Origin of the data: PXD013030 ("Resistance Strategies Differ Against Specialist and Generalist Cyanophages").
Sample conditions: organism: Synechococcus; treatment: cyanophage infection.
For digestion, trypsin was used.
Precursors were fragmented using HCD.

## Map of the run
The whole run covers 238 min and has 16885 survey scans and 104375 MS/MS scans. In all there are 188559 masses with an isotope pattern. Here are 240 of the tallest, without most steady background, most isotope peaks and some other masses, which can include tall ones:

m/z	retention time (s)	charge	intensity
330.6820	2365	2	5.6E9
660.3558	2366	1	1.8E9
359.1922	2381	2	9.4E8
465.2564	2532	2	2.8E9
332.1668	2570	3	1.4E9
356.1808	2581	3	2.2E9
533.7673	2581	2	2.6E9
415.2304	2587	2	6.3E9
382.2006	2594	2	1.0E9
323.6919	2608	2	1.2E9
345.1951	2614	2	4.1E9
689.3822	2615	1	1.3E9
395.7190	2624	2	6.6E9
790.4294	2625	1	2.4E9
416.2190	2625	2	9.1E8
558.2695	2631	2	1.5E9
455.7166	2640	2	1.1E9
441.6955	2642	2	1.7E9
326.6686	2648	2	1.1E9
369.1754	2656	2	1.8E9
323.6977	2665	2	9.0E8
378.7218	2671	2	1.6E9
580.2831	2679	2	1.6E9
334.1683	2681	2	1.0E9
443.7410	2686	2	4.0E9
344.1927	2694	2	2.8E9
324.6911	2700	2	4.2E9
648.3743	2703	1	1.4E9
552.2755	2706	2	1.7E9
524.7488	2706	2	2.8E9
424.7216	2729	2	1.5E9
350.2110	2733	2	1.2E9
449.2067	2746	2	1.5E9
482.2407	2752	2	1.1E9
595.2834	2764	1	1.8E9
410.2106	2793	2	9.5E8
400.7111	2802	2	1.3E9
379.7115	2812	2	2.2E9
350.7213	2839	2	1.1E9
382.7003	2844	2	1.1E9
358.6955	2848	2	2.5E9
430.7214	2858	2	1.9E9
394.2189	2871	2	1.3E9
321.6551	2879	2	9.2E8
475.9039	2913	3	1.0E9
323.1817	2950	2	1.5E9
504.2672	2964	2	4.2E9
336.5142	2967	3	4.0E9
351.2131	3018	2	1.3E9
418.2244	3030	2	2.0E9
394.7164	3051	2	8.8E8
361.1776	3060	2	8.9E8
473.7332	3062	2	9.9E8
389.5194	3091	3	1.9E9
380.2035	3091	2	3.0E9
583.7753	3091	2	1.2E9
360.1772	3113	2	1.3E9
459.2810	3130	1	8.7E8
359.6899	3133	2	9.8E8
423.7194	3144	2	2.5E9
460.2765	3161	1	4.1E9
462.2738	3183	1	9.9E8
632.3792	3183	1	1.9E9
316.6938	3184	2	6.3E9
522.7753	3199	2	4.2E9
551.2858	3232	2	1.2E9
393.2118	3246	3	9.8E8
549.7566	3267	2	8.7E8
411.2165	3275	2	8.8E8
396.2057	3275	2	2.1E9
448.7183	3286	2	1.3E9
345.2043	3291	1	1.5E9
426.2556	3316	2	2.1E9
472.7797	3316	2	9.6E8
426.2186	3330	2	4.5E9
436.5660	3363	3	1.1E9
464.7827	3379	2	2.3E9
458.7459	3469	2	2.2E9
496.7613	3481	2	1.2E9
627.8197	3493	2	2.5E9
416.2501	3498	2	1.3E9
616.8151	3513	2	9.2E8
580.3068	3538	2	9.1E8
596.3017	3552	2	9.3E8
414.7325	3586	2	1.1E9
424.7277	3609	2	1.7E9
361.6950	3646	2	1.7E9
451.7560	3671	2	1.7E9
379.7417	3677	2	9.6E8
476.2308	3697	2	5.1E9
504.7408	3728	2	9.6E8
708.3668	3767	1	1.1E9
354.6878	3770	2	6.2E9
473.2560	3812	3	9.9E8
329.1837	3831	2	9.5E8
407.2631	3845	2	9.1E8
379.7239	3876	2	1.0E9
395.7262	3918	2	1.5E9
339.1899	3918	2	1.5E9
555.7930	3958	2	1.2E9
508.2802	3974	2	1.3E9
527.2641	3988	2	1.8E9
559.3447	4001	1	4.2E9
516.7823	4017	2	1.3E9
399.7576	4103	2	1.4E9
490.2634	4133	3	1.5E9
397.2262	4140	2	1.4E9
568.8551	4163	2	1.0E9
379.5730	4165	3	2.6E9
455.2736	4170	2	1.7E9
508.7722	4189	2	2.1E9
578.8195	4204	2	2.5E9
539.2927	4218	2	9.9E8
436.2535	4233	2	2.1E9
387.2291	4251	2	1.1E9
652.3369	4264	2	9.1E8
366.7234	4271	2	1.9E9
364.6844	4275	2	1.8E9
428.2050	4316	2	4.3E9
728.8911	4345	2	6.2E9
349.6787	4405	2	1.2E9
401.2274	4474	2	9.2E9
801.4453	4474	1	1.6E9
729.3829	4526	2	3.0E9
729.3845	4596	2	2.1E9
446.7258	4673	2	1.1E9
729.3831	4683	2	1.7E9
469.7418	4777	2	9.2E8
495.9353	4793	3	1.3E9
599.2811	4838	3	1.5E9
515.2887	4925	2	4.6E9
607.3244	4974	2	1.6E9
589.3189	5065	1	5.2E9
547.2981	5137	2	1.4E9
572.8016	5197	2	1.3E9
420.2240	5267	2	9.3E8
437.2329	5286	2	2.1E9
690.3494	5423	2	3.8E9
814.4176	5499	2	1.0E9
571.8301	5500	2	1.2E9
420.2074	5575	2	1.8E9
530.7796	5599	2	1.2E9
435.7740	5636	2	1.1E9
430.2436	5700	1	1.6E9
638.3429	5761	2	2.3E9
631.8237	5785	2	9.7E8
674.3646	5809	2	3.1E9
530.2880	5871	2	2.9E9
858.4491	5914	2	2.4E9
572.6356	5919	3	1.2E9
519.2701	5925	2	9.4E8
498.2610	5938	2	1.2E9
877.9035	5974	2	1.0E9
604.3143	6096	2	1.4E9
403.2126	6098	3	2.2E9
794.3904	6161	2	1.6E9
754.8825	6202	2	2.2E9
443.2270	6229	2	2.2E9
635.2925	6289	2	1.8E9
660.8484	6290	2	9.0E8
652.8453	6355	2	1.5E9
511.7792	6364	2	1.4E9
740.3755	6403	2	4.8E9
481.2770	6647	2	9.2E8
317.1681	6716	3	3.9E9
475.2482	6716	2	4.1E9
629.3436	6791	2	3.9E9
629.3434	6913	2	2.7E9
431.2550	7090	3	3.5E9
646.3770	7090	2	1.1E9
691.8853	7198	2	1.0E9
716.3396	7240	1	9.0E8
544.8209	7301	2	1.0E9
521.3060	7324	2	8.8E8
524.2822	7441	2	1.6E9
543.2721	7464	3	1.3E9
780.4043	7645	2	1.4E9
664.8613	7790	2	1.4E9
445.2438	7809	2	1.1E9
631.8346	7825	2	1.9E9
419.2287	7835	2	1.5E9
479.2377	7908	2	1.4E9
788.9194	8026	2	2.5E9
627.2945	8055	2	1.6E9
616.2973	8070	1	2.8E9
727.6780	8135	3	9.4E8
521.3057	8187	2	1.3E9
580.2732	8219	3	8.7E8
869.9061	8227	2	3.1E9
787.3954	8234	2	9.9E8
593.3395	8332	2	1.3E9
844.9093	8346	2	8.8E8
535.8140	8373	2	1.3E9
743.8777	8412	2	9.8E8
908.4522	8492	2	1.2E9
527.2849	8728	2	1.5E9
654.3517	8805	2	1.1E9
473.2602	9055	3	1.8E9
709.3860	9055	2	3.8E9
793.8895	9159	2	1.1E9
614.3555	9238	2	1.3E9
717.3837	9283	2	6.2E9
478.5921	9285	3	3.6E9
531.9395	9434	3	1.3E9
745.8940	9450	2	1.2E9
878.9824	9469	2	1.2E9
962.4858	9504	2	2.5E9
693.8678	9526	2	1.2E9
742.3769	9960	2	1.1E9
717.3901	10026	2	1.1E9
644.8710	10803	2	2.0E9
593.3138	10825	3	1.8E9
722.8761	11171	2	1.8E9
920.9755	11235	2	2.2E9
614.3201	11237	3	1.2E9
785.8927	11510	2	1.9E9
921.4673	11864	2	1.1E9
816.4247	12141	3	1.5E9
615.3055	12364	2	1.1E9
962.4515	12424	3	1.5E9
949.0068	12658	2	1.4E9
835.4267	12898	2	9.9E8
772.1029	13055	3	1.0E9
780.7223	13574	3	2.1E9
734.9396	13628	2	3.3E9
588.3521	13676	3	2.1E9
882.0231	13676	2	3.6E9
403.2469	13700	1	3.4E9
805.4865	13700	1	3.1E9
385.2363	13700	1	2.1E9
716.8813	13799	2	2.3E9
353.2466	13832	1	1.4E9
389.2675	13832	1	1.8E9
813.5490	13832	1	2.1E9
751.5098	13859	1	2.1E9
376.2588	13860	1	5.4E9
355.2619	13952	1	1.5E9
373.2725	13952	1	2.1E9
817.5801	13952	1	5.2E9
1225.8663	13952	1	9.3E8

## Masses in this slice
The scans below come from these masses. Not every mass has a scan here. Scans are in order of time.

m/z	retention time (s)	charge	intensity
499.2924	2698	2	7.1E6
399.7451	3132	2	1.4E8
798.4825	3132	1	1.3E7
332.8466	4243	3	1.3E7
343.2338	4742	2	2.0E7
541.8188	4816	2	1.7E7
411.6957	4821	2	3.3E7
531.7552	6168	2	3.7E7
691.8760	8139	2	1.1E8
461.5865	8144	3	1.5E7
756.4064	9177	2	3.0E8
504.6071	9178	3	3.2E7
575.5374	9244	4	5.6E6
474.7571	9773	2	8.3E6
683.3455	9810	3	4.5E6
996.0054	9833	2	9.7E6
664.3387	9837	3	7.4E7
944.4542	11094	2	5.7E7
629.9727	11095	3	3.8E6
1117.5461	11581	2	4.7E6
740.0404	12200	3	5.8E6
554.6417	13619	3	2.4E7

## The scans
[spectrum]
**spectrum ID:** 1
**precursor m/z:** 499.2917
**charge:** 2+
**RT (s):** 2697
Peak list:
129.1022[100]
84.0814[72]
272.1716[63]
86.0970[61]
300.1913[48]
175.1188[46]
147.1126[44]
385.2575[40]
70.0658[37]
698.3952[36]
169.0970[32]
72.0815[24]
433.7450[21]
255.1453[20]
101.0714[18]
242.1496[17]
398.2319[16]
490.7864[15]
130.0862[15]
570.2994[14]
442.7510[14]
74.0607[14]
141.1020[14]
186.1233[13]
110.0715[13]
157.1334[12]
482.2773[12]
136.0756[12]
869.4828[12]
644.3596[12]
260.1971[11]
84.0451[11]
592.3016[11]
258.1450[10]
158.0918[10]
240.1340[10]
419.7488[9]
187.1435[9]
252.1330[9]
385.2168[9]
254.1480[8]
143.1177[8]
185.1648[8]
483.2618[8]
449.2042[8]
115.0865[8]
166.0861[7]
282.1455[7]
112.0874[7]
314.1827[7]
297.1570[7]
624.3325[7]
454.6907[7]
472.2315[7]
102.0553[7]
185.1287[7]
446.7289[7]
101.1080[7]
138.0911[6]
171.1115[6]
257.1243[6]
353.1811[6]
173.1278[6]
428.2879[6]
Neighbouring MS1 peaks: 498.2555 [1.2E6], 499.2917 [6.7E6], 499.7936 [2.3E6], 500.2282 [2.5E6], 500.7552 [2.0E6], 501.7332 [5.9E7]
Likeliest peptide: KGQAGQKPAL (confidence 99%)
What each peak is:
m/z 70.07: Imm-P
m/z 84.05: Imm-Q-NH3
m/z 84.08: Imm-K-NH3
m/z 86.10: Imm-L/I
m/z 101.07: Imm-Q
m/z 101.11: a1
m/z 169.10: b2-NH3
m/z 185.13: y2-H2O
m/z 186.12: b2
m/z 257.12: GQA internal
m/z 297.16: b3-NH3
m/z 300.19: y3
m/z 314.18: b3
m/z 385.22: b4
m/z 398.23: b8(2+)
m/z 428.29: y4
m/z 433.75: b9(2+)
m/z 570.30: b6
m/z 698.40: b7
m/z 869.48: y9

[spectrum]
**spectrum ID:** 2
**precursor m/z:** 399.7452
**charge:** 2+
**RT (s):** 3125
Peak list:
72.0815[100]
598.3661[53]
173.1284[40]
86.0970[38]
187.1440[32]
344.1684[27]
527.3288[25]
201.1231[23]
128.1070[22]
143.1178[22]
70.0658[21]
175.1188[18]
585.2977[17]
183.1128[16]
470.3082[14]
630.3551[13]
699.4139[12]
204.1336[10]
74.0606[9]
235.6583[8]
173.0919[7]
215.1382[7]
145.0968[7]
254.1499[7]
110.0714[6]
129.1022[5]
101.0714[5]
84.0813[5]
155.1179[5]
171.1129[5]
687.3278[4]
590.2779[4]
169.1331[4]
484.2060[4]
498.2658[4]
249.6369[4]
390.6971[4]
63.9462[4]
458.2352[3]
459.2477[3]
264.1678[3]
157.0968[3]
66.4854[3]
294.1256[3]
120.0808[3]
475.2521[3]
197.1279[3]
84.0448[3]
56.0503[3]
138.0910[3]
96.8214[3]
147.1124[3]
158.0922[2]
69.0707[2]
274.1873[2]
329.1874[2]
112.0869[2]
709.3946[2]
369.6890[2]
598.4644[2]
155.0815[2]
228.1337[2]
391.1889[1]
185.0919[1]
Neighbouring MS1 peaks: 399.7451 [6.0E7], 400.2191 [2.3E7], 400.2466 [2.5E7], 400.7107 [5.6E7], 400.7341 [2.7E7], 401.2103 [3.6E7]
Likeliest peptide: VTAGPVVR (confidence 99%)
What each peak is:
m/z 70.07: Imm-P
m/z 72.08: Imm-V
m/z 74.06: Imm-T
m/z 112.09: Imm-R-NH3
m/z 145.10: TA-CO internal
m/z 155.08: GP internal
m/z 158.09: y1-NH3
m/z 169.13: PV-CO internal
m/z 173.09: TA internal
m/z 173.13: a2
m/z 175.12: y1
m/z 183.11: b2-H2O
m/z 197.13: PV internal
m/z 201.12: b2
m/z 235.66: y4(2+)
m/z 254.15: b3-H2O
m/z 264.17: y5(2+)
m/z 274.19: y2
m/z 470.31: y4
m/z 527.33: y5
m/z 598.37: y6
m/z 699.41: y7

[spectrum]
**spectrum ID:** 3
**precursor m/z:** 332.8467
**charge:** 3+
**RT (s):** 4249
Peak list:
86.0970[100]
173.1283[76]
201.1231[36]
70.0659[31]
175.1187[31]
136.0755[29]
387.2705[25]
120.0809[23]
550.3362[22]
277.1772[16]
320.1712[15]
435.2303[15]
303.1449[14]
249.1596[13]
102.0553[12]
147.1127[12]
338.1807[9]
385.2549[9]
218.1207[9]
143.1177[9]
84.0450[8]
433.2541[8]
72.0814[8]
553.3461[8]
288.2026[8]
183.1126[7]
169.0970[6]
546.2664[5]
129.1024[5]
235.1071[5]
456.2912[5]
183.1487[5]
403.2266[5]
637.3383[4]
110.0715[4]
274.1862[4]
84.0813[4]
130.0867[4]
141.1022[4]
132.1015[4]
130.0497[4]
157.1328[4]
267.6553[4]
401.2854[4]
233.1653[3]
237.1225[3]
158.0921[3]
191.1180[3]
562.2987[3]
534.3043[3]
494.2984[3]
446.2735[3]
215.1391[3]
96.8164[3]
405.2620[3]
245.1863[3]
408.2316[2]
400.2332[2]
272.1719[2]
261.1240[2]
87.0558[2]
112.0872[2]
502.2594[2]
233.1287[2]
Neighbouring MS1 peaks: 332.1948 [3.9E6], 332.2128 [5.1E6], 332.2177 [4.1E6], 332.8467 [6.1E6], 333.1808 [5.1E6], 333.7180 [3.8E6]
Likeliest peptide: YRLEPYR (confidence 99%)
What each peak is:
m/z 70.07: Imm-P
m/z 84.05: Imm-E-H2O
m/z 86.10: Imm-L/I
m/z 102.06: Imm-E
m/z 112.09: Imm-R-NH3
m/z 136.08: Imm-Y
m/z 158.09: y1-NH3
m/z 175.12: y1
m/z 218.12: y3(2+)
m/z 233.13: PY-CO internal
m/z 261.12: PY internal
m/z 303.14: b2-NH3
m/z 320.17: b2
m/z 338.18: y2
m/z 405.26: a3
m/z 408.23: y6-H2O(2+)
m/z 433.25: b3
m/z 435.23: y3
m/z 534.30: a4
m/z 546.27: y4-H2O
m/z 562.30: b4

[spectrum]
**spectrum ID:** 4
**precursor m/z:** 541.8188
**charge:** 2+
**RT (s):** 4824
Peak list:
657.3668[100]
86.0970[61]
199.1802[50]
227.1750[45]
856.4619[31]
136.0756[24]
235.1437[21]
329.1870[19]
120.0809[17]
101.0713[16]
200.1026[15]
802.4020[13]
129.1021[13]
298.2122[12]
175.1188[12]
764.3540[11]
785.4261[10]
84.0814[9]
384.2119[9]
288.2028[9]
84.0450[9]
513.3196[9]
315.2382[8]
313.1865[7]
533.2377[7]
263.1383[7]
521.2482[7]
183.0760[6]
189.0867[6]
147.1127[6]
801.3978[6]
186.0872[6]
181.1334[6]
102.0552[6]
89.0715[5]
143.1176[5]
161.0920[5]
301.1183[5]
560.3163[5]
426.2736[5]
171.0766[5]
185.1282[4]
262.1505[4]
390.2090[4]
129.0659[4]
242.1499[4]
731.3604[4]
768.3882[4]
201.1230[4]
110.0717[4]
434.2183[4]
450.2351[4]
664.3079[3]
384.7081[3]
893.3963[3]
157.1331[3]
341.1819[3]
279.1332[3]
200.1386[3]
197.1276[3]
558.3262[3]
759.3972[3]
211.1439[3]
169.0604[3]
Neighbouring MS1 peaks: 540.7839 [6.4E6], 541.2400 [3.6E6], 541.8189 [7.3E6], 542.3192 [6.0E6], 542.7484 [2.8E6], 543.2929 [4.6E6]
Likeliest peptide: LLAQPGLQSR (confidence 90%); alternatively LLAERPDIR (confidence 5%)
Another sequence also explains some of the peaks.
What each peak is for the leading candidate:
m/z 84.05: Imm-Q-NH3
m/z 86.10: Imm-L/I
m/z 101.07: Imm-Q
m/z 157.13: LA-CO internal
m/z 175.12: y1
m/z 185.13: LA internal
m/z 199.18: a2
m/z 200.10: AQ internal
m/z 227.18: b2
m/z 242.15: LQ internal
m/z 262.15: y2
m/z 298.21: b3
m/z 313.19: LAQ internal
m/z 329.19: y6(2+)
m/z 384.21: y7-H2O(2+)
m/z 390.21: y3
m/z 426.27: b4
m/z 560.32: y5
m/z 657.37: y6
m/z 785.43: y7
m/z 856.46: y8

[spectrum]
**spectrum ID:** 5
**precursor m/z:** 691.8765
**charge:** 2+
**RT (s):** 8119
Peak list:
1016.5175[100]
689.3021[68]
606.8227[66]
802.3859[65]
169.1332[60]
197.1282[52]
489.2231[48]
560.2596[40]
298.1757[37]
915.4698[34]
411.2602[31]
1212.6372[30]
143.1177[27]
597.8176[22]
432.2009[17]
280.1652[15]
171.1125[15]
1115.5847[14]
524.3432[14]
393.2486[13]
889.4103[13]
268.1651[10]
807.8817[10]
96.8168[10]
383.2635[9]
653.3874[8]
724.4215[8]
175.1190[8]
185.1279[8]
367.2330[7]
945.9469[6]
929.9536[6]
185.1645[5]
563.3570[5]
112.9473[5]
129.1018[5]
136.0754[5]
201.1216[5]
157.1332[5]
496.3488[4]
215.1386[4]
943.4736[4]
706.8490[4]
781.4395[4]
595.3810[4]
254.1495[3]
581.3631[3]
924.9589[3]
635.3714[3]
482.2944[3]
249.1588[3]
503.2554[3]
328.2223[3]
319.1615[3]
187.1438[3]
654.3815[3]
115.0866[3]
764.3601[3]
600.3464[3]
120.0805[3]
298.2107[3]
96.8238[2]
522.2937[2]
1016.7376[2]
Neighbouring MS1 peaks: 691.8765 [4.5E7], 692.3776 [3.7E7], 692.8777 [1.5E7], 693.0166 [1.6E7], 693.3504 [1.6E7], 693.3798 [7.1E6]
Likeliest peptide: AVPVTLIEAGPC[Carbamidomethyl]R (confidence 99%)
What each peak is:
m/z 143.12: a2
m/z 169.13: VP-CO internal
m/z 171.11: b2
m/z 175.12: y1
m/z 187.14: TL-CO internal
m/z 197.13: VP internal
m/z 201.12: VT internal
m/z 215.14: TL internal
m/z 268.17: b3
m/z 280.17: PVT-H2O internal
m/z 298.18: PVT internal
m/z 328.22: TLI internal
m/z 367.23: b4
m/z 411.26: PVTL internal
m/z 432.20: y3
m/z 489.22: y4
m/z 524.34: PVTLI internal
m/z 560.26: y5
m/z 563.36: b6-H2O
m/z 581.36: b6
m/z 597.82: y11-H2O(2+)
m/z 606.82: y11(2+)
m/z 653.39: PVTLIE internal
m/z 689.30: y6
m/z 802.39: y7
m/z 915.47: y8
m/z 1016.52: y9
m/z 1115.58: y10
m/z 1212.64: y11

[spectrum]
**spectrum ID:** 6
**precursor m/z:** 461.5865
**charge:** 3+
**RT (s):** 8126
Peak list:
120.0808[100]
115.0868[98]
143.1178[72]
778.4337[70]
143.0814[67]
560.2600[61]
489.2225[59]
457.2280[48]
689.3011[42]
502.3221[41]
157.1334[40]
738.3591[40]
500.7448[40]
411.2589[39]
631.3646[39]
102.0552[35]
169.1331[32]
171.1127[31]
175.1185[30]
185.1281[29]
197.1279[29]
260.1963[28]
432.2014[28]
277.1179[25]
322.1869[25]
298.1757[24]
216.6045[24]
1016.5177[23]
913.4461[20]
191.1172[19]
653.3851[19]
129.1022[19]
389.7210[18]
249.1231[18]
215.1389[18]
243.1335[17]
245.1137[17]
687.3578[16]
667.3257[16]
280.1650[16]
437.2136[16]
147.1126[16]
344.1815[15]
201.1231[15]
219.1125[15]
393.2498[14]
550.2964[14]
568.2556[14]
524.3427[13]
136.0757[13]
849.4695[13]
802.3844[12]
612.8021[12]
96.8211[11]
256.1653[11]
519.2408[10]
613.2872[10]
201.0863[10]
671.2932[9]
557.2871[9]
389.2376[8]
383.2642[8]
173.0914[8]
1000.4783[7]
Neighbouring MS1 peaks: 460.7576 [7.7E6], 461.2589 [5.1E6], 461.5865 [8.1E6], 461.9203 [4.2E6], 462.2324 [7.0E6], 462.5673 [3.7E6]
Same neutral mass as scan 5, in a different charge state and at about the same time. Recurring here: scan 5's b2, y1, y3, y4, y5, y6, y7 and y9.
Likeliest peptide: AVPVTLIEAGPC[Carbamidomethyl]R (confidence 99%)
What each peak is:
m/z 102.06: Imm-E
m/z 143.12: a2
m/z 171.11: b2
m/z 175.12: y1
m/z 216.60: y3(2+)
m/z 245.11: y4(2+)
m/z 280.17: PVT-H2O internal
m/z 298.18: PVT internal
m/z 411.26: PVTL internal
m/z 432.20: y3
m/z 489.22: y4
m/z 524.34: PVTLI internal
m/z 560.26: y5
m/z 653.39: PVTLIE internal
m/z 671.29: y6-H2O
m/z 689.30: y6
m/z 802.38: y7
m/z 1016.52: y9
Likely also present: AAFEIELK [z=2] - b2 143.08, y1 147.11, y2 260.20, y3 389.24, y4 502.32, y5 631.36, y6 778.43, y7 849.47

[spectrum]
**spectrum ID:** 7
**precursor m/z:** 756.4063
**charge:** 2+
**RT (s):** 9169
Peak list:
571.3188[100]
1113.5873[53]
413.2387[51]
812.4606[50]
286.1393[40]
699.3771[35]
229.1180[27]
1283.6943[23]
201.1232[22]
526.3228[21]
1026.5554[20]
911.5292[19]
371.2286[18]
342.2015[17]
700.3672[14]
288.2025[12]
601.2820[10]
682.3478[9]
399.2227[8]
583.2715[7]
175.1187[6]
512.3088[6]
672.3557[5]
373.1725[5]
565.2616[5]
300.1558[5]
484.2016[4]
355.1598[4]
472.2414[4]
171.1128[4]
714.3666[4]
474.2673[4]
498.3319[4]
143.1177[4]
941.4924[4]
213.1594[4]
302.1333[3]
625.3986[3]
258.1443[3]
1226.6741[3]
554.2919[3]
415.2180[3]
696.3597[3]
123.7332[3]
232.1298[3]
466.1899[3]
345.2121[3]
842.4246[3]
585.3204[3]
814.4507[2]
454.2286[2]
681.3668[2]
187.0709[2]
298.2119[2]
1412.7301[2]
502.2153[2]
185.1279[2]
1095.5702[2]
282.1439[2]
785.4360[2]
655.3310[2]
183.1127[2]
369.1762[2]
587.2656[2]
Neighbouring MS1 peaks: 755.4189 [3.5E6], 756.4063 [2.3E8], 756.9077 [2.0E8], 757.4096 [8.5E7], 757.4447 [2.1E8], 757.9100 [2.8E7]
Likeliest peptide: VEGLSDVLQPGEIR (confidence 99%)
What each peak is:
m/z 143.12: GL-CO internal
m/z 171.11: GL internal
m/z 175.12: y1
m/z 187.07: EG internal
m/z 201.12: a2
m/z 213.16: VL internal
m/z 229.12: b2
m/z 258.14: a3
m/z 282.14: EGL-H2O internal
m/z 286.14: b3
m/z 288.20: y2
m/z 300.16: EGL internal
m/z 302.13: SDV internal
m/z 371.23: a4
m/z 373.17: GLSD internal
m/z 399.22: b4
m/z 415.22: LSDV internal
m/z 474.27: y4
m/z 554.29: y5-NH3
m/z 571.32: y5
m/z 583.27: b6-H2O
m/z 601.28: b6
m/z 681.37: y6-H2O
m/z 699.38: y6
m/z 812.46: y7
m/z 911.53: y8
m/z 941.49: b9
m/z 1026.56: y9
m/z 1095.57: b11
m/z 1113.59: y10
m/z 1226.67: y11
m/z 1283.69: y12
m/z 1412.73: y13

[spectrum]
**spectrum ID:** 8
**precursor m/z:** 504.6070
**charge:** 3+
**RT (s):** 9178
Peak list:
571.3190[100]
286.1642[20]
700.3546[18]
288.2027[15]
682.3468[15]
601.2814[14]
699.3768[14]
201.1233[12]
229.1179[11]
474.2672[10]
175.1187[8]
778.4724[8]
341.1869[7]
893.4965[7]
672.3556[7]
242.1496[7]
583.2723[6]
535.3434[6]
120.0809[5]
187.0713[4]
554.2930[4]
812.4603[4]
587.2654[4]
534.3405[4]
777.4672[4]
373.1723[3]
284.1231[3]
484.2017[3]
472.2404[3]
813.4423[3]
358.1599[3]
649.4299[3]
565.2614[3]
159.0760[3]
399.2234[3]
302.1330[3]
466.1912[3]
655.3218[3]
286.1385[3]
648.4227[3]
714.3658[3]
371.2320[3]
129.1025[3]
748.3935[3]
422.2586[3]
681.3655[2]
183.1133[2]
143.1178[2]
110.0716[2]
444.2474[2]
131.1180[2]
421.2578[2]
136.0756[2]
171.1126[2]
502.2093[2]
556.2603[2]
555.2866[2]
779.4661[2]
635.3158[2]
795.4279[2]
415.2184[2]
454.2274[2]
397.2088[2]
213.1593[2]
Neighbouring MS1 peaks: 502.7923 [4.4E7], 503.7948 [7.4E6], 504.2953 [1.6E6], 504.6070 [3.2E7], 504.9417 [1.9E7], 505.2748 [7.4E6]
The same neutral mass as scan 7, at another charge and at about the same time. Recurring here: scan 7's b4, b6, y1, y2, y4, y5, y6 and y7.
Likeliest peptide: VEGLSDVLQPGEIR (confidence 99%)
What each peak is:
m/z 143.12: GL-CO internal
m/z 159.08: EG-CO internal
m/z 171.11: GL internal
m/z 175.12: y1
m/z 187.07: EG internal
m/z 201.12: a2
m/z 213.16: VL internal
m/z 229.12: b2
m/z 242.15: LQ internal
m/z 284.12: PGE internal
m/z 286.14: b3
m/z 286.16: y5(2+)
m/z 288.20: y2
m/z 302.13: SDV internal
m/z 341.19: y6-H2O(2+)
m/z 373.17: GLSD internal
m/z 397.21: PGEI internal
m/z 399.22: b4
m/z 415.22: LSDV internal
m/z 474.27: y4
m/z 554.29: y5-NH3
m/z 571.32: y5
m/z 583.27: b6-H2O
m/z 601.28: b6
m/z 672.36: a7
m/z 681.37: y6-H2O
m/z 699.38: y6
m/z 700.35: b7
m/z 795.43: b8-H2O
m/z 812.46: y7

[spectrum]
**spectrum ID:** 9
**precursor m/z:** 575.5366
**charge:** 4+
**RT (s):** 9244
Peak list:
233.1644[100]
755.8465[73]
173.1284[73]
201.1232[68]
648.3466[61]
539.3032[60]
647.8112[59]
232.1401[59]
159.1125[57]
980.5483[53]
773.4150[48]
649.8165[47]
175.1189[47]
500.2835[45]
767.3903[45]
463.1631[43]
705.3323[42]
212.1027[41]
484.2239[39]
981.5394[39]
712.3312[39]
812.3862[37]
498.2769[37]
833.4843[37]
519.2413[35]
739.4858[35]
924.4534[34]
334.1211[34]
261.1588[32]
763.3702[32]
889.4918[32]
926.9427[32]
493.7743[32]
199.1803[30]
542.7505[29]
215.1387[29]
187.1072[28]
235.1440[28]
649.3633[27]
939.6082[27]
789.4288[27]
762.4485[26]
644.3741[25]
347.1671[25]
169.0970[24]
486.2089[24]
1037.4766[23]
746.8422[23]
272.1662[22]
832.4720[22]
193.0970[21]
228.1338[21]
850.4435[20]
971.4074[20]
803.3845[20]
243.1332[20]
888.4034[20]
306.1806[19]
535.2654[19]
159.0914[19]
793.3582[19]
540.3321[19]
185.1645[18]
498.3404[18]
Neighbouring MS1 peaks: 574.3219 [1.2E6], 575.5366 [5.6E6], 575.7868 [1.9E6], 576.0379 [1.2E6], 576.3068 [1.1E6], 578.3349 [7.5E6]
Likeliest peptide: FISVGTALSEGTVTSHLDHN[Deamidated]GR (confidence 99%)
What each peak is:
m/z 175.12: y1
m/z 232.14: y2
m/z 233.16: a2
m/z 261.16: b2
m/z 347.17: y3
m/z 484.22: y4
m/z 519.24: y9(2+)
m/z 647.81: y12(2+)
m/z 712.33: y6
m/z 746.84: y14-H2O(2+)
m/z 755.85: y14(2+)
m/z 803.38: y15-H2O(2+)
m/z 812.39: y15(2+)
m/z 926.94: y18(2+)
m/z 1037.48: y9

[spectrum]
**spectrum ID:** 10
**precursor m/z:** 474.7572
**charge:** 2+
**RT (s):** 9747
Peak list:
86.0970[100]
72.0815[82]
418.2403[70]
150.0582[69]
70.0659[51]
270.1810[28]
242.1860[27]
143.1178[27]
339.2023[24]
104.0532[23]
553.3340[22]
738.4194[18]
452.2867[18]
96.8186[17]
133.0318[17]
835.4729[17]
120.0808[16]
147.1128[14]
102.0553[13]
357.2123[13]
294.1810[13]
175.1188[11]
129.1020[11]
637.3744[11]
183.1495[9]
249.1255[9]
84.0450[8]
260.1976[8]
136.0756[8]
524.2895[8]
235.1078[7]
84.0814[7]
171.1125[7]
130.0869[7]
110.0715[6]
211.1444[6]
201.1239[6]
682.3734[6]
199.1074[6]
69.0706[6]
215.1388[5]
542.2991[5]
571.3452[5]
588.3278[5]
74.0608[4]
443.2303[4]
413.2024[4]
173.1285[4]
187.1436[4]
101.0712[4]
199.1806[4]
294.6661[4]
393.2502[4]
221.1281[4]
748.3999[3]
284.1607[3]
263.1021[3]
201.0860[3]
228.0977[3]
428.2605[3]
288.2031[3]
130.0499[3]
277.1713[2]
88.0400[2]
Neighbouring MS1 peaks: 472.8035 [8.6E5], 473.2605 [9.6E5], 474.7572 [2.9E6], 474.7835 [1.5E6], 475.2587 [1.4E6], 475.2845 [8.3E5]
Likeliest peptide: [Carbamidomethyl]-IVSITEVM (confidence 90%)
What each peak is:
m/z 72.08: Imm-V
m/z 74.06: Imm-T
m/z 84.05: Imm-E-H2O
m/z 86.10: Imm-L/I
m/z 102.06: Imm-E
m/z 104.05: Imm-M
m/z 143.12: a1
m/z 150.06: y1
m/z 171.11: b1
m/z 173.13: SI-CO internal
m/z 187.14: IT-CO internal
m/z 201.12: SI internal
m/z 215.14: IT internal
m/z 242.19: a2
m/z 249.13: y2
m/z 270.18: b2
m/z 339.20: b3-H2O
m/z 357.21: b3
m/z 452.29: b4-H2O
m/z 553.33: b5-H2O
m/z 571.35: b5
m/z 682.37: b6-H2O

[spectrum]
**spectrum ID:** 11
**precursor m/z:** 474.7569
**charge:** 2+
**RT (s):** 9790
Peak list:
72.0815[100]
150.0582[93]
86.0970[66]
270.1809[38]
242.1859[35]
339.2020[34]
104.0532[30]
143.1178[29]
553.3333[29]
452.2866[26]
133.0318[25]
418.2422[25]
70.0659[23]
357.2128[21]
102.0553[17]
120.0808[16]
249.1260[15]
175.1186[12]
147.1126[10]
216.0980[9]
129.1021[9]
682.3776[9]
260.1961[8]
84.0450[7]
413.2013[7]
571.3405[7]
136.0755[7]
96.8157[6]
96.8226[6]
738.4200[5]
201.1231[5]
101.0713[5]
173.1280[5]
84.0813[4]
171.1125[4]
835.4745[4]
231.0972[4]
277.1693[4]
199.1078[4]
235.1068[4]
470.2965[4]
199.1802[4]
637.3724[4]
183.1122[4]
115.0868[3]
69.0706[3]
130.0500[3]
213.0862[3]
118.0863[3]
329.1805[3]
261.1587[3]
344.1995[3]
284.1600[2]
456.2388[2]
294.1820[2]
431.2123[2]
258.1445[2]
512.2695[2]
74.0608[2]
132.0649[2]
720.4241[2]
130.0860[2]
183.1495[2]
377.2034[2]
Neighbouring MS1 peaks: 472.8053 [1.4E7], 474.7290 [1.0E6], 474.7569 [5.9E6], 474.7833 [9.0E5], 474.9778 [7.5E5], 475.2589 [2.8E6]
The same precursor as scan 10. Shared peaks include scan 10's b1, b2, b3, b5, y1 and y2.
Likeliest peptide: [Carbamidomethyl]-IVSITEVM (confidence 90%)
What each peak is:
m/z 72.08: Imm-V
m/z 74.06: Imm-T
m/z 84.05: Imm-E-H2O
m/z 86.10: Imm-L/I
m/z 102.06: Imm-E
m/z 104.05: Imm-M
m/z 143.12: a1
m/z 150.06: y1
m/z 171.11: b1
m/z 173.13: SI-CO internal
m/z 183.11: SI-H2O internal
m/z 201.12: SI internal
m/z 213.09: TE-H2O internal
m/z 231.10: TE internal
m/z 242.19: a2
m/z 249.13: y2
m/z 270.18: b2
m/z 339.20: b3-H2O
m/z 357.21: b3
m/z 431.21: SITE internal
m/z 452.29: b4-H2O
m/z 470.30: b4
m/z 553.33: b5-H2O
m/z 571.34: b5
m/z 682.38: b6-H2O

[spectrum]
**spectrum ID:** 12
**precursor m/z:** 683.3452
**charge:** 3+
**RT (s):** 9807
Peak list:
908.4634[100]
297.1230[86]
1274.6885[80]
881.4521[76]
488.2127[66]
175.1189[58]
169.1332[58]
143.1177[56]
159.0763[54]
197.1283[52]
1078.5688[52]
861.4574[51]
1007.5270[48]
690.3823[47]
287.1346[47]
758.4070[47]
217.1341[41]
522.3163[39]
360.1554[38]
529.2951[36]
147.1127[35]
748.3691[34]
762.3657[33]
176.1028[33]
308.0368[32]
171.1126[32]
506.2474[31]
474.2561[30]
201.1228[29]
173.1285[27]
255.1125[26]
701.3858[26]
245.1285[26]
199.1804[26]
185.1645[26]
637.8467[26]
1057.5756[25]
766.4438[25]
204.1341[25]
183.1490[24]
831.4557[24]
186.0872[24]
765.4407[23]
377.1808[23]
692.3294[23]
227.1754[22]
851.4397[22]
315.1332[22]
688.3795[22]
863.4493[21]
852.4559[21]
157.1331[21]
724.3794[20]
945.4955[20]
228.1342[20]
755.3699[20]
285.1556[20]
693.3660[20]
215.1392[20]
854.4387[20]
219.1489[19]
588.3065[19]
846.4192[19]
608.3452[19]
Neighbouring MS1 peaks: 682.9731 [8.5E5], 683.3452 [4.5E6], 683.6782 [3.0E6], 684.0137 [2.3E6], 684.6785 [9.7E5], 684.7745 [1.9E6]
Likeliest peptide: TGQPFDQPVAVGYSH[Carbamidomethyl]FLK (confidence 60%); alternatively TGQPFDQPVAVGYSHFLK[Carbamidomethyl] (confidence 10%); alternatively other (confidence 30%)
Positional isomers that this scan does not fully resolve.
What each peak is for the leading candidate:
m/z 147.11: y1
m/z 159.08: b2
m/z 204.13: y3(2+)
m/z 228.13: AVG internal
m/z 287.13: b3
m/z 360.16: PFD internal
m/z 488.21: QPFD internal
m/z 637.85: y11(2+)
m/z 688.38: y5
m/z 693.37: y12-NH3(2+)
m/z 851.44: y6
m/z 881.45: y15(2+)
m/z 908.46: y7
m/z 1007.53: y8
m/z 1078.57: y9
m/z 1274.69: y11

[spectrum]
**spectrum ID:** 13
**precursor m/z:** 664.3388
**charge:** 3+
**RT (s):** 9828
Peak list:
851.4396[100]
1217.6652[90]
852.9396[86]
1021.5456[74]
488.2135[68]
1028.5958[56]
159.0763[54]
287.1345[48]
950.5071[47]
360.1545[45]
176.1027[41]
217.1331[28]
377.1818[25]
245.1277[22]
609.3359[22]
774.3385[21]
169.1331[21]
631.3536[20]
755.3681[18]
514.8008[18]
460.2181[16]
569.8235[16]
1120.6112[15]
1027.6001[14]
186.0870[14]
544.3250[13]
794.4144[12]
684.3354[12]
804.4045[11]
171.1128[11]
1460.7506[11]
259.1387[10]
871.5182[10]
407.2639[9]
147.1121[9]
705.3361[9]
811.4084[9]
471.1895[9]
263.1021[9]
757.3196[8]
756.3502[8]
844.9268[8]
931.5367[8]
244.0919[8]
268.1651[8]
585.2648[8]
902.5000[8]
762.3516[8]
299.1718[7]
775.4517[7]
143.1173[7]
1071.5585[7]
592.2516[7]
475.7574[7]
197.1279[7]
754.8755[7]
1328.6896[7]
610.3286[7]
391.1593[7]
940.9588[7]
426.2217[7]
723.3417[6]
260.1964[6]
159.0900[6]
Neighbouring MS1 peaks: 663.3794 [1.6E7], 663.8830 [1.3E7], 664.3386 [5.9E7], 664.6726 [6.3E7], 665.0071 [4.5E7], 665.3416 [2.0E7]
Likeliest peptide: TGQPFDQPVAVGYSHFLK (confidence 99%)
What each peak is:
m/z 143.12: VA-CO internal
m/z 147.11: y1
m/z 159.08: b2
m/z 169.13: PV-CO internal
m/z 171.11: VA internal
m/z 186.09: GQ internal
m/z 197.13: PV internal
m/z 217.13: PF-CO internal
m/z 244.09: DQ internal
m/z 245.13: PF internal
m/z 259.14: a3
m/z 260.20: y2
m/z 263.10: FD internal
m/z 268.17: PVA internal
m/z 287.13: b3
m/z 360.15: PFD internal
m/z 391.16: FDQ internal
m/z 407.26: y3
m/z 426.22: y7(2+)
m/z 475.76: y8(2+)
m/z 488.21: QPFD internal
m/z 544.33: y4
m/z 585.26: PFDQP internal
m/z 609.34: y11(2+)
m/z 631.35: y5
m/z 684.34: PFDQPV internal
m/z 757.32: b7-NH3
m/z 774.34: b7
m/z 794.41: y6
m/z 851.44: y7
m/z 852.94: y15(2+)
m/z 950.51: y8
m/z 1021.55: y9
m/z 1120.61: y10
m/z 1217.67: y11
m/z 1328.69: y12-NH3
m/z 1460.75: y13

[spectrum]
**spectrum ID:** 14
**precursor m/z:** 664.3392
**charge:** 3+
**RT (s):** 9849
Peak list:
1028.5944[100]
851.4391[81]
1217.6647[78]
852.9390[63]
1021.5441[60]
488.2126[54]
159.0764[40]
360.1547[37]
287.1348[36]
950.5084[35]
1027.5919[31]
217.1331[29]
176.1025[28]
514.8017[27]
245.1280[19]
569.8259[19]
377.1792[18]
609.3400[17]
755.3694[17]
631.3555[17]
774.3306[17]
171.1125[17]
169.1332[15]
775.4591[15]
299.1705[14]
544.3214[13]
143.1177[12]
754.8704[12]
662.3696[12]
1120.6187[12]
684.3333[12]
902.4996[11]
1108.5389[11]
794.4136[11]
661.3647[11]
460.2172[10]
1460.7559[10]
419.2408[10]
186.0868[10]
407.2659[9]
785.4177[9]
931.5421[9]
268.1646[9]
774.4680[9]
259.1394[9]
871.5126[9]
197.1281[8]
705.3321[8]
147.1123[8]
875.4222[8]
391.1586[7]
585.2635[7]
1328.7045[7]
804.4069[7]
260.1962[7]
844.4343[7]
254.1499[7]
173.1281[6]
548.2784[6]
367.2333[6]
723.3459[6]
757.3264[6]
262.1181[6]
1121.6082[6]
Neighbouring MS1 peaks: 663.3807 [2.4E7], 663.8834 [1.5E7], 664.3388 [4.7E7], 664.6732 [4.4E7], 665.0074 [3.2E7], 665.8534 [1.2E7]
The same precursor as scan 13 and at about the same time. The peaks in common include scan 13's y7, y8, y9, y10, y11, y11(2+), y13 and y15(2+).
Likeliest peptide: TGQPFDQPVAVGYSHFLK (confidence 99%)
What each peak is:
m/z 147.11: y1
m/z 159.08: b2
m/z 169.13: PV-CO internal
m/z 186.09: GQ internal
m/z 197.13: PV internal
m/z 217.13: PF-CO internal
m/z 245.13: PF internal
m/z 259.14: a3
m/z 260.20: y2
m/z 268.16: PVA internal
m/z 287.13: b3
m/z 360.15: PFD internal
m/z 367.23: PVAV internal
m/z 391.16: FDQ internal
m/z 407.27: y3
m/z 488.21: QPFD internal
m/z 544.32: y4
m/z 585.26: PFDQP internal
m/z 609.34: y11(2+)
m/z 631.36: y5
m/z 684.33: PFDQPV internal
m/z 774.33: b7
m/z 794.41: y6
m/z 804.41: y14(2+)
m/z 844.43: y15-NH3(2+)
m/z 851.44: y7
m/z 852.94: y15(2+)
m/z 950.51: y8
m/z 1021.54: y9
m/z 1120.62: y10
m/z 1217.66: y11
m/z 1328.70: y12-NH3
m/z 1460.76: y13
Likely also present: VAQPGVLLEPFR [z=2] - b2 171.11, b3 299.17, y3 419.24, y4 548.28, y5 661.36, y9 1027.59

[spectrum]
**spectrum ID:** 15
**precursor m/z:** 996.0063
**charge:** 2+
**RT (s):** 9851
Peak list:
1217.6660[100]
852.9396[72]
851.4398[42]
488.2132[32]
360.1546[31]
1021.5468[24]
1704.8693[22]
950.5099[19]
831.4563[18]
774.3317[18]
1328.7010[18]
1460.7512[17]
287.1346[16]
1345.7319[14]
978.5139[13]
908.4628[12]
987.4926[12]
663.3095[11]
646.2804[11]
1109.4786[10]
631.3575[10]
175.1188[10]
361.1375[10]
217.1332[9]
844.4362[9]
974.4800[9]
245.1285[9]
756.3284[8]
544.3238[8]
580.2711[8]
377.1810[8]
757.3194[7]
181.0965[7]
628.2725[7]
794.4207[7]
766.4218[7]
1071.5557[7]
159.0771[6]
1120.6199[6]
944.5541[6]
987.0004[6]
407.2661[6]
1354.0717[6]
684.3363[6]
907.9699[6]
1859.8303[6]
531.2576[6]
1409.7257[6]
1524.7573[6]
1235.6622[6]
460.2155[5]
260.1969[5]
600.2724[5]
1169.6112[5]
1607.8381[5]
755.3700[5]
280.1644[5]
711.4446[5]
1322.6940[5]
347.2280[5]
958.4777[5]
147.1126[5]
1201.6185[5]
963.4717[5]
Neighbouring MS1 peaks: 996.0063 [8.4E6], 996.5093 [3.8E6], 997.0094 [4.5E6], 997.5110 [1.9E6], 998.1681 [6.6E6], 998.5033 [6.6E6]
The same neutral mass as scan 14, at another charge and at about the same time. Shared peaks include scan 14's y6, y7, y8, y9, y10, y11, y13 and y15(2+).
Likeliest peptide: TGQPFDQPVAVGYSHFLK (confidence 99%)
What each peak is:
m/z 147.11: y1
m/z 159.08: b2
m/z 217.13: PF-CO internal
m/z 245.13: PF internal
m/z 260.20: y2
m/z 287.13: b3
m/z 360.15: PFD internal
m/z 407.27: y3
m/z 488.21: QPFD internal
m/z 531.26: b5
m/z 544.32: y4
m/z 628.27: b6-H2O
m/z 631.36: y5
m/z 646.28: b6
m/z 684.34: PFDQPV internal
m/z 756.33: b7-H2O
m/z 757.32: b7-NH3
m/z 794.42: y6
m/z 844.44: y15-NH3(2+)
m/z 851.44: y7
m/z 852.94: y15(2+)
m/z 907.97: y16-H2O(2+)
m/z 908.46: y16-NH3(2+)
m/z 950.51: y8
m/z 987.00: precursor-H2O(2+)
m/z 987.49: precursor-NH3(2+)
m/z 1021.55: y9
m/z 1120.62: y10
m/z 1217.67: y11
m/z 1328.70: y12-NH3
m/z 1345.73: y12
m/z 1460.75: y13
m/z 1607.84: y14
m/z 1704.87: y15

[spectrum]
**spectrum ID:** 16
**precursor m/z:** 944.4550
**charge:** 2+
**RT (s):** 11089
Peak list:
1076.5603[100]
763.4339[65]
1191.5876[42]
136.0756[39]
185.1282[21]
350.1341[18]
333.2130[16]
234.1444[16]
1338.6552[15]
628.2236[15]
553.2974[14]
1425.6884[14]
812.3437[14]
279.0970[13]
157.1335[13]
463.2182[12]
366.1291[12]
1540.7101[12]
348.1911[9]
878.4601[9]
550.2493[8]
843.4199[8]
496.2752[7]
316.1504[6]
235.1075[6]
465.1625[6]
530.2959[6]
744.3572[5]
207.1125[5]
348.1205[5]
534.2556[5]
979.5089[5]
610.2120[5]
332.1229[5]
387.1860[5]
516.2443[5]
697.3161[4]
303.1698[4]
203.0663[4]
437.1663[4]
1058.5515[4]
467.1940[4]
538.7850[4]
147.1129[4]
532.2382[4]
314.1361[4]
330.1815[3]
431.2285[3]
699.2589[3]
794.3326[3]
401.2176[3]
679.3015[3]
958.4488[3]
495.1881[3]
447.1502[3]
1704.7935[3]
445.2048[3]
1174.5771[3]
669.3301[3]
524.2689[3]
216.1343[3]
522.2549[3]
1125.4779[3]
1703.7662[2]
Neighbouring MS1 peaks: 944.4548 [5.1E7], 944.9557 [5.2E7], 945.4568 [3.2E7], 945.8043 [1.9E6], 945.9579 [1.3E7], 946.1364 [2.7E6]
Likeliest peptide: LAYDSFDPTDPLGYVSK (confidence 99%)
What each peak is:
m/z 136.08: Imm-Y
m/z 147.11: y1
m/z 157.13: a2
m/z 185.13: b2
m/z 203.07: DS internal
m/z 207.11: AY-CO internal
m/z 216.13: y2-H2O
m/z 234.14: y2
m/z 235.11: AY internal
m/z 279.10: YD internal
m/z 314.14: DPT internal
m/z 330.18: b3-H2O
m/z 333.21: y3
m/z 348.12: YDS-H2O internal
m/z 348.19: b3
m/z 350.13: AYD internal
m/z 366.13: YDS internal
m/z 431.23: PLGY internal
m/z 437.17: AYDS internal
m/z 445.20: b4-H2O
m/z 463.22: b4
m/z 465.16: DSFD internal
m/z 496.28: y4
m/z 522.25: a5
m/z 524.27: PTDPL internal
m/z 530.30: PLGYV internal
m/z 532.24: b5-H2O
m/z 538.79: y10(2+)
m/z 550.25: b5
m/z 553.30: y5
m/z 679.30: b6-H2O
m/z 697.32: b6
m/z 763.43: y7
m/z 794.33: b7-H2O
m/z 812.34: b7
m/z 878.46: y8
m/z 979.51: y9
m/z 1058.55: y10-H2O
m/z 1076.56: y10
m/z 1125.48: b10
m/z 1191.59: y11
m/z 1338.66: y12
m/z 1425.69: y13
m/z 1540.71: y14
m/z 1703.77: y15

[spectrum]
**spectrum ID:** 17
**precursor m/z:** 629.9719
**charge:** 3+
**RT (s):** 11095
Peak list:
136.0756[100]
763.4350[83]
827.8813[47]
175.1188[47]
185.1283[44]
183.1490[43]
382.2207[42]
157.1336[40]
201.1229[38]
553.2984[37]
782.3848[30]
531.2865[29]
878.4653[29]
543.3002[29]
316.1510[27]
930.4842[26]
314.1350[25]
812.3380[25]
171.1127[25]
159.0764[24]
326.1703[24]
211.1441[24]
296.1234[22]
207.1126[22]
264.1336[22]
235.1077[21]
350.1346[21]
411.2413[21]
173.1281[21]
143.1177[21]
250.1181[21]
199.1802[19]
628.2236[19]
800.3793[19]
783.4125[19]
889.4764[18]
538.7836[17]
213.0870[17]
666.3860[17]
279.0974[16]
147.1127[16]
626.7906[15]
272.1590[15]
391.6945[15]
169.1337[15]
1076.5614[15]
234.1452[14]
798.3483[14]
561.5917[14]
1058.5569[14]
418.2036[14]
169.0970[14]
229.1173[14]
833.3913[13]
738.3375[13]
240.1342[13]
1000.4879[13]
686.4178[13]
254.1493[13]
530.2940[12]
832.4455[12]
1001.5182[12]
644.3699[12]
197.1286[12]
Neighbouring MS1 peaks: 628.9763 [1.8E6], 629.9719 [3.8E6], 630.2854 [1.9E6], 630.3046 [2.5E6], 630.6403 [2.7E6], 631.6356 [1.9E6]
The same neutral mass as scan 16, at another charge and at about the same time. The peaks in common include that scan's b7, y1, y2, y5, y7, y8, y10 and y10(2+).
Likeliest peptide: LAYDSFDPTDPLGYVSK (confidence 99%)
What each peak is:
m/z 136.08: Imm-Y
m/z 147.11: y1
m/z 157.13: a2
m/z 185.13: b2
m/z 234.15: y2
m/z 296.12: DPT-H2O internal
m/z 314.14: DPT internal
m/z 326.17: DPL internal
m/z 350.13: AYD internal
m/z 382.22: y7(2+)
m/z 530.29: PLGYV internal
m/z 538.78: y10(2+)
m/z 553.30: y5
m/z 666.39: y6
m/z 763.44: y7
m/z 812.34: b7
m/z 878.47: y8
m/z 1058.56: y10-H2O
m/z 1076.56: y10

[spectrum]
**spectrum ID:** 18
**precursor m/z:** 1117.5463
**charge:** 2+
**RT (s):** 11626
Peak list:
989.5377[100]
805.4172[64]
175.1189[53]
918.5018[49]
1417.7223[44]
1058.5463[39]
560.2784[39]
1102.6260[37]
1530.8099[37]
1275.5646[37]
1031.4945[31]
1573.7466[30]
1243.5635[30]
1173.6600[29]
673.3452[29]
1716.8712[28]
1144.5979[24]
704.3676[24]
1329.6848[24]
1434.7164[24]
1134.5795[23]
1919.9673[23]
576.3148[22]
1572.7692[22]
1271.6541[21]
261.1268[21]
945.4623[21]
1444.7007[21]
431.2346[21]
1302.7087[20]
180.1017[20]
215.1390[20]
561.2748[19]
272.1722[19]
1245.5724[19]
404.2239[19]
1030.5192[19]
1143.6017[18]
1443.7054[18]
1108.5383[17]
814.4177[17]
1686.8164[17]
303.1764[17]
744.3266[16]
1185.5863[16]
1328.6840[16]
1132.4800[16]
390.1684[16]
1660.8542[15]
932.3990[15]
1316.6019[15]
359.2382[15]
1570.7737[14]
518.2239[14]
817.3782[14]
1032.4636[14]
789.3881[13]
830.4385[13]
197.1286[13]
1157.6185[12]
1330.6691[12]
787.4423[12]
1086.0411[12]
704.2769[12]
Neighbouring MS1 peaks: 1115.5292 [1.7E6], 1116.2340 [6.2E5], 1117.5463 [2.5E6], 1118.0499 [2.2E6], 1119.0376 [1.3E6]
Likeliest peptide: LM[Oxidation]EQGELDEAIALTQTATQR (confidence 99%)
What each peak is:
m/z 175.12: y1
m/z 197.13: b2-CH4SO
m/z 261.13: b2
m/z 303.18: y2
m/z 390.17: b3
m/z 404.22: y3
m/z 518.22: b4
m/z 576.31: y5
m/z 704.37: y6
m/z 805.42: y7
m/z 817.38: b7
m/z 830.44: y15(2+)
m/z 918.50: y8
m/z 932.40: b8
m/z 989.54: y9
m/z 1102.63: y10
m/z 1108.54: precursor-H2O(2+)
m/z 1132.48: b10
m/z 1173.66: y11
m/z 1245.57: b11
m/z 1302.71: y12
m/z 1316.60: b12
m/z 1417.72: y13
m/z 1530.81: y14
m/z 1716.87: y16
Likely also present: TLGQM[Oxidation]LEDGQLDELIEQQR [z=2] - b2 215.14, y3 431.23, y4 560.28, y8 1030.52, y9 1143.60, y10 1271.65, y11 1328.68, y12 1443.71

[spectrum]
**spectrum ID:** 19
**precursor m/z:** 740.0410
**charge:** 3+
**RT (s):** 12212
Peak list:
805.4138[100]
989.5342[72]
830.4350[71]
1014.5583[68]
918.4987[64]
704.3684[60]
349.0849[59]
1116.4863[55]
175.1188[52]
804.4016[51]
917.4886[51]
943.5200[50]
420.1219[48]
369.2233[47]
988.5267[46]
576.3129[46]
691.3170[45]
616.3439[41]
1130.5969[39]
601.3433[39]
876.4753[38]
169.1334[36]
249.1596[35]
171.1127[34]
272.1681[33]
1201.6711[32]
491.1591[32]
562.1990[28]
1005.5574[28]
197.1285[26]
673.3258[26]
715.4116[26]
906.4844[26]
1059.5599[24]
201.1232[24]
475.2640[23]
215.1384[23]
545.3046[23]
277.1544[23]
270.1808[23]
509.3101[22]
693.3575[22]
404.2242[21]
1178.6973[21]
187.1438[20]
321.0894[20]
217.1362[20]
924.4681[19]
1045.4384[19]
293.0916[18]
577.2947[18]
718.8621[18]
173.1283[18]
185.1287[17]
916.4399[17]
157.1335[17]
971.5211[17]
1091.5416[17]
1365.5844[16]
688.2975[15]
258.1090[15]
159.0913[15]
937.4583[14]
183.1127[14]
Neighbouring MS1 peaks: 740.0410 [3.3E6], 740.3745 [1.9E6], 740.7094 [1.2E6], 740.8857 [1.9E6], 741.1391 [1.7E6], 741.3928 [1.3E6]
Relative to scan 18, this peptide measures about 15.98 Da lighter. Recurring here: scan 18's y1, y3, y5, y6, y7, y8, y9 and y15(2+). Shifted by that mass: scan 18's b10 to 1116.49.
Likeliest peptide: LMEQGELDEAIALTQTATQR (confidence 99%)
What each peak is:
m/z 175.12: y1
m/z 217.14: a2
m/z 404.22: y3
m/z 475.26: y4
m/z 576.31: y5
m/z 688.30: b6
m/z 704.37: y6
m/z 805.41: y7
m/z 830.44: y15(2+)
m/z 918.50: y8
m/z 971.52: y9-H2O
m/z 989.53: y9
m/z 1045.44: b9
m/z 1116.49: b10

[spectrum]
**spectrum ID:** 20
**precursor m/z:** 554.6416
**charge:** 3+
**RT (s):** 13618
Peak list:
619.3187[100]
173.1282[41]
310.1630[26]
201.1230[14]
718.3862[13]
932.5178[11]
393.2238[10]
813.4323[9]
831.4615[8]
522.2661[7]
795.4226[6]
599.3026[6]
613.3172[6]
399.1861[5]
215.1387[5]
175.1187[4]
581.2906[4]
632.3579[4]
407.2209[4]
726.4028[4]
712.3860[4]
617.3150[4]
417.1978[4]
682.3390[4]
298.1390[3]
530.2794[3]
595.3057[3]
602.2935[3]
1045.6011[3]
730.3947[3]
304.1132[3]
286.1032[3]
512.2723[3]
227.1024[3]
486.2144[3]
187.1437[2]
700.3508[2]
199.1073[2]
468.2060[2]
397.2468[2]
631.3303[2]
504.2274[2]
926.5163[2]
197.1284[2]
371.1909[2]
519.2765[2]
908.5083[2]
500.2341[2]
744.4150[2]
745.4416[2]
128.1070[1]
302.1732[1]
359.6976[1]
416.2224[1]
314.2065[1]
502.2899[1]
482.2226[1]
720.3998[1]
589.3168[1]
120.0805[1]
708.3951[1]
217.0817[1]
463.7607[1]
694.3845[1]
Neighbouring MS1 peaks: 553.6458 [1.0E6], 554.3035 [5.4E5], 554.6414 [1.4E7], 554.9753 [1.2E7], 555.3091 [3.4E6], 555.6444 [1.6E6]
Likeliest peptide: SITDSLITLVPEAFR (confidence 99%)
What each peak is:
m/z 120.08: Imm-F
m/z 173.13: a2
m/z 175.12: y1
m/z 187.14: IT-CO internal
m/z 197.13: VP internal
m/z 199.11: PE-CO internal
m/z 201.12: b2
m/z 215.14: IT internal
m/z 217.08: TD internal
m/z 227.10: PE internal
m/z 286.10: TDS-H2O internal
m/z 298.14: PEA internal
m/z 302.17: b3
m/z 304.11: TDS internal
m/z 310.16: y5(2+)
m/z 314.21: SLI internal
m/z 359.70: y6(2+)
m/z 393.22: y3
m/z 399.19: b4-H2O
m/z 417.20: b4
m/z 486.21: b5-H2O
m/z 504.23: b5
m/z 522.27: y4
m/z 589.32: a6
m/z 599.30: b6-H2O
m/z 602.29: y5-NH3
m/z 617.32: b6
m/z 619.32: y5
m/z 712.39: b7-H2O
m/z 718.39: y6
m/z 730.39: b7
m/z 813.43: b8-H2O
m/z 831.46: precursor(2+)
m/z 926.52: b9-H2O
m/z 932.52: y8
m/z 1045.60: y9

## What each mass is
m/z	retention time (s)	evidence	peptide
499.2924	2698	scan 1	KGQAGQKPAL
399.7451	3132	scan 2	VTAGPVVR
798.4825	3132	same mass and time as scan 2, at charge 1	VTAGPVVR
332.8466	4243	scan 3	YRLEPYR
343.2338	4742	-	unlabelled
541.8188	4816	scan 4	LLAQPGLQSR
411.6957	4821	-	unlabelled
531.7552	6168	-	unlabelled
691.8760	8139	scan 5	AVPVTLIEAGPC[Carbamidomethyl]R
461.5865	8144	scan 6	AVPVTLIEAGPC[Carbamidomethyl]R
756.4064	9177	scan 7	VEGLSDVLQPGEIR
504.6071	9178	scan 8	VEGLSDVLQPGEIR
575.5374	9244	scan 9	FISVGTALSEGTVTSHLDHN[Deamidated]GR
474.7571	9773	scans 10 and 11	[Carbamidomethyl]-IVSITEVM
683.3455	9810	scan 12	TGQPFDQPVAVGYSH[Carbamidomethyl]FLK (uncertain)
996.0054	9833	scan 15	TGQPFDQPVAVGYSHFLK
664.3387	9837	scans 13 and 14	TGQPFDQPVAVGYSHFLK
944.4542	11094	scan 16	LAYDSFDPTDPLGYVSK
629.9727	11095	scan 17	LAYDSFDPTDPLGYVSK
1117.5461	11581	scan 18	LM[Oxidation]EQGELDEAIALTQTATQR
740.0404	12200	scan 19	LMEQGELDEAIALTQTATQR
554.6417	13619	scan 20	SITDSLITLVPEAFR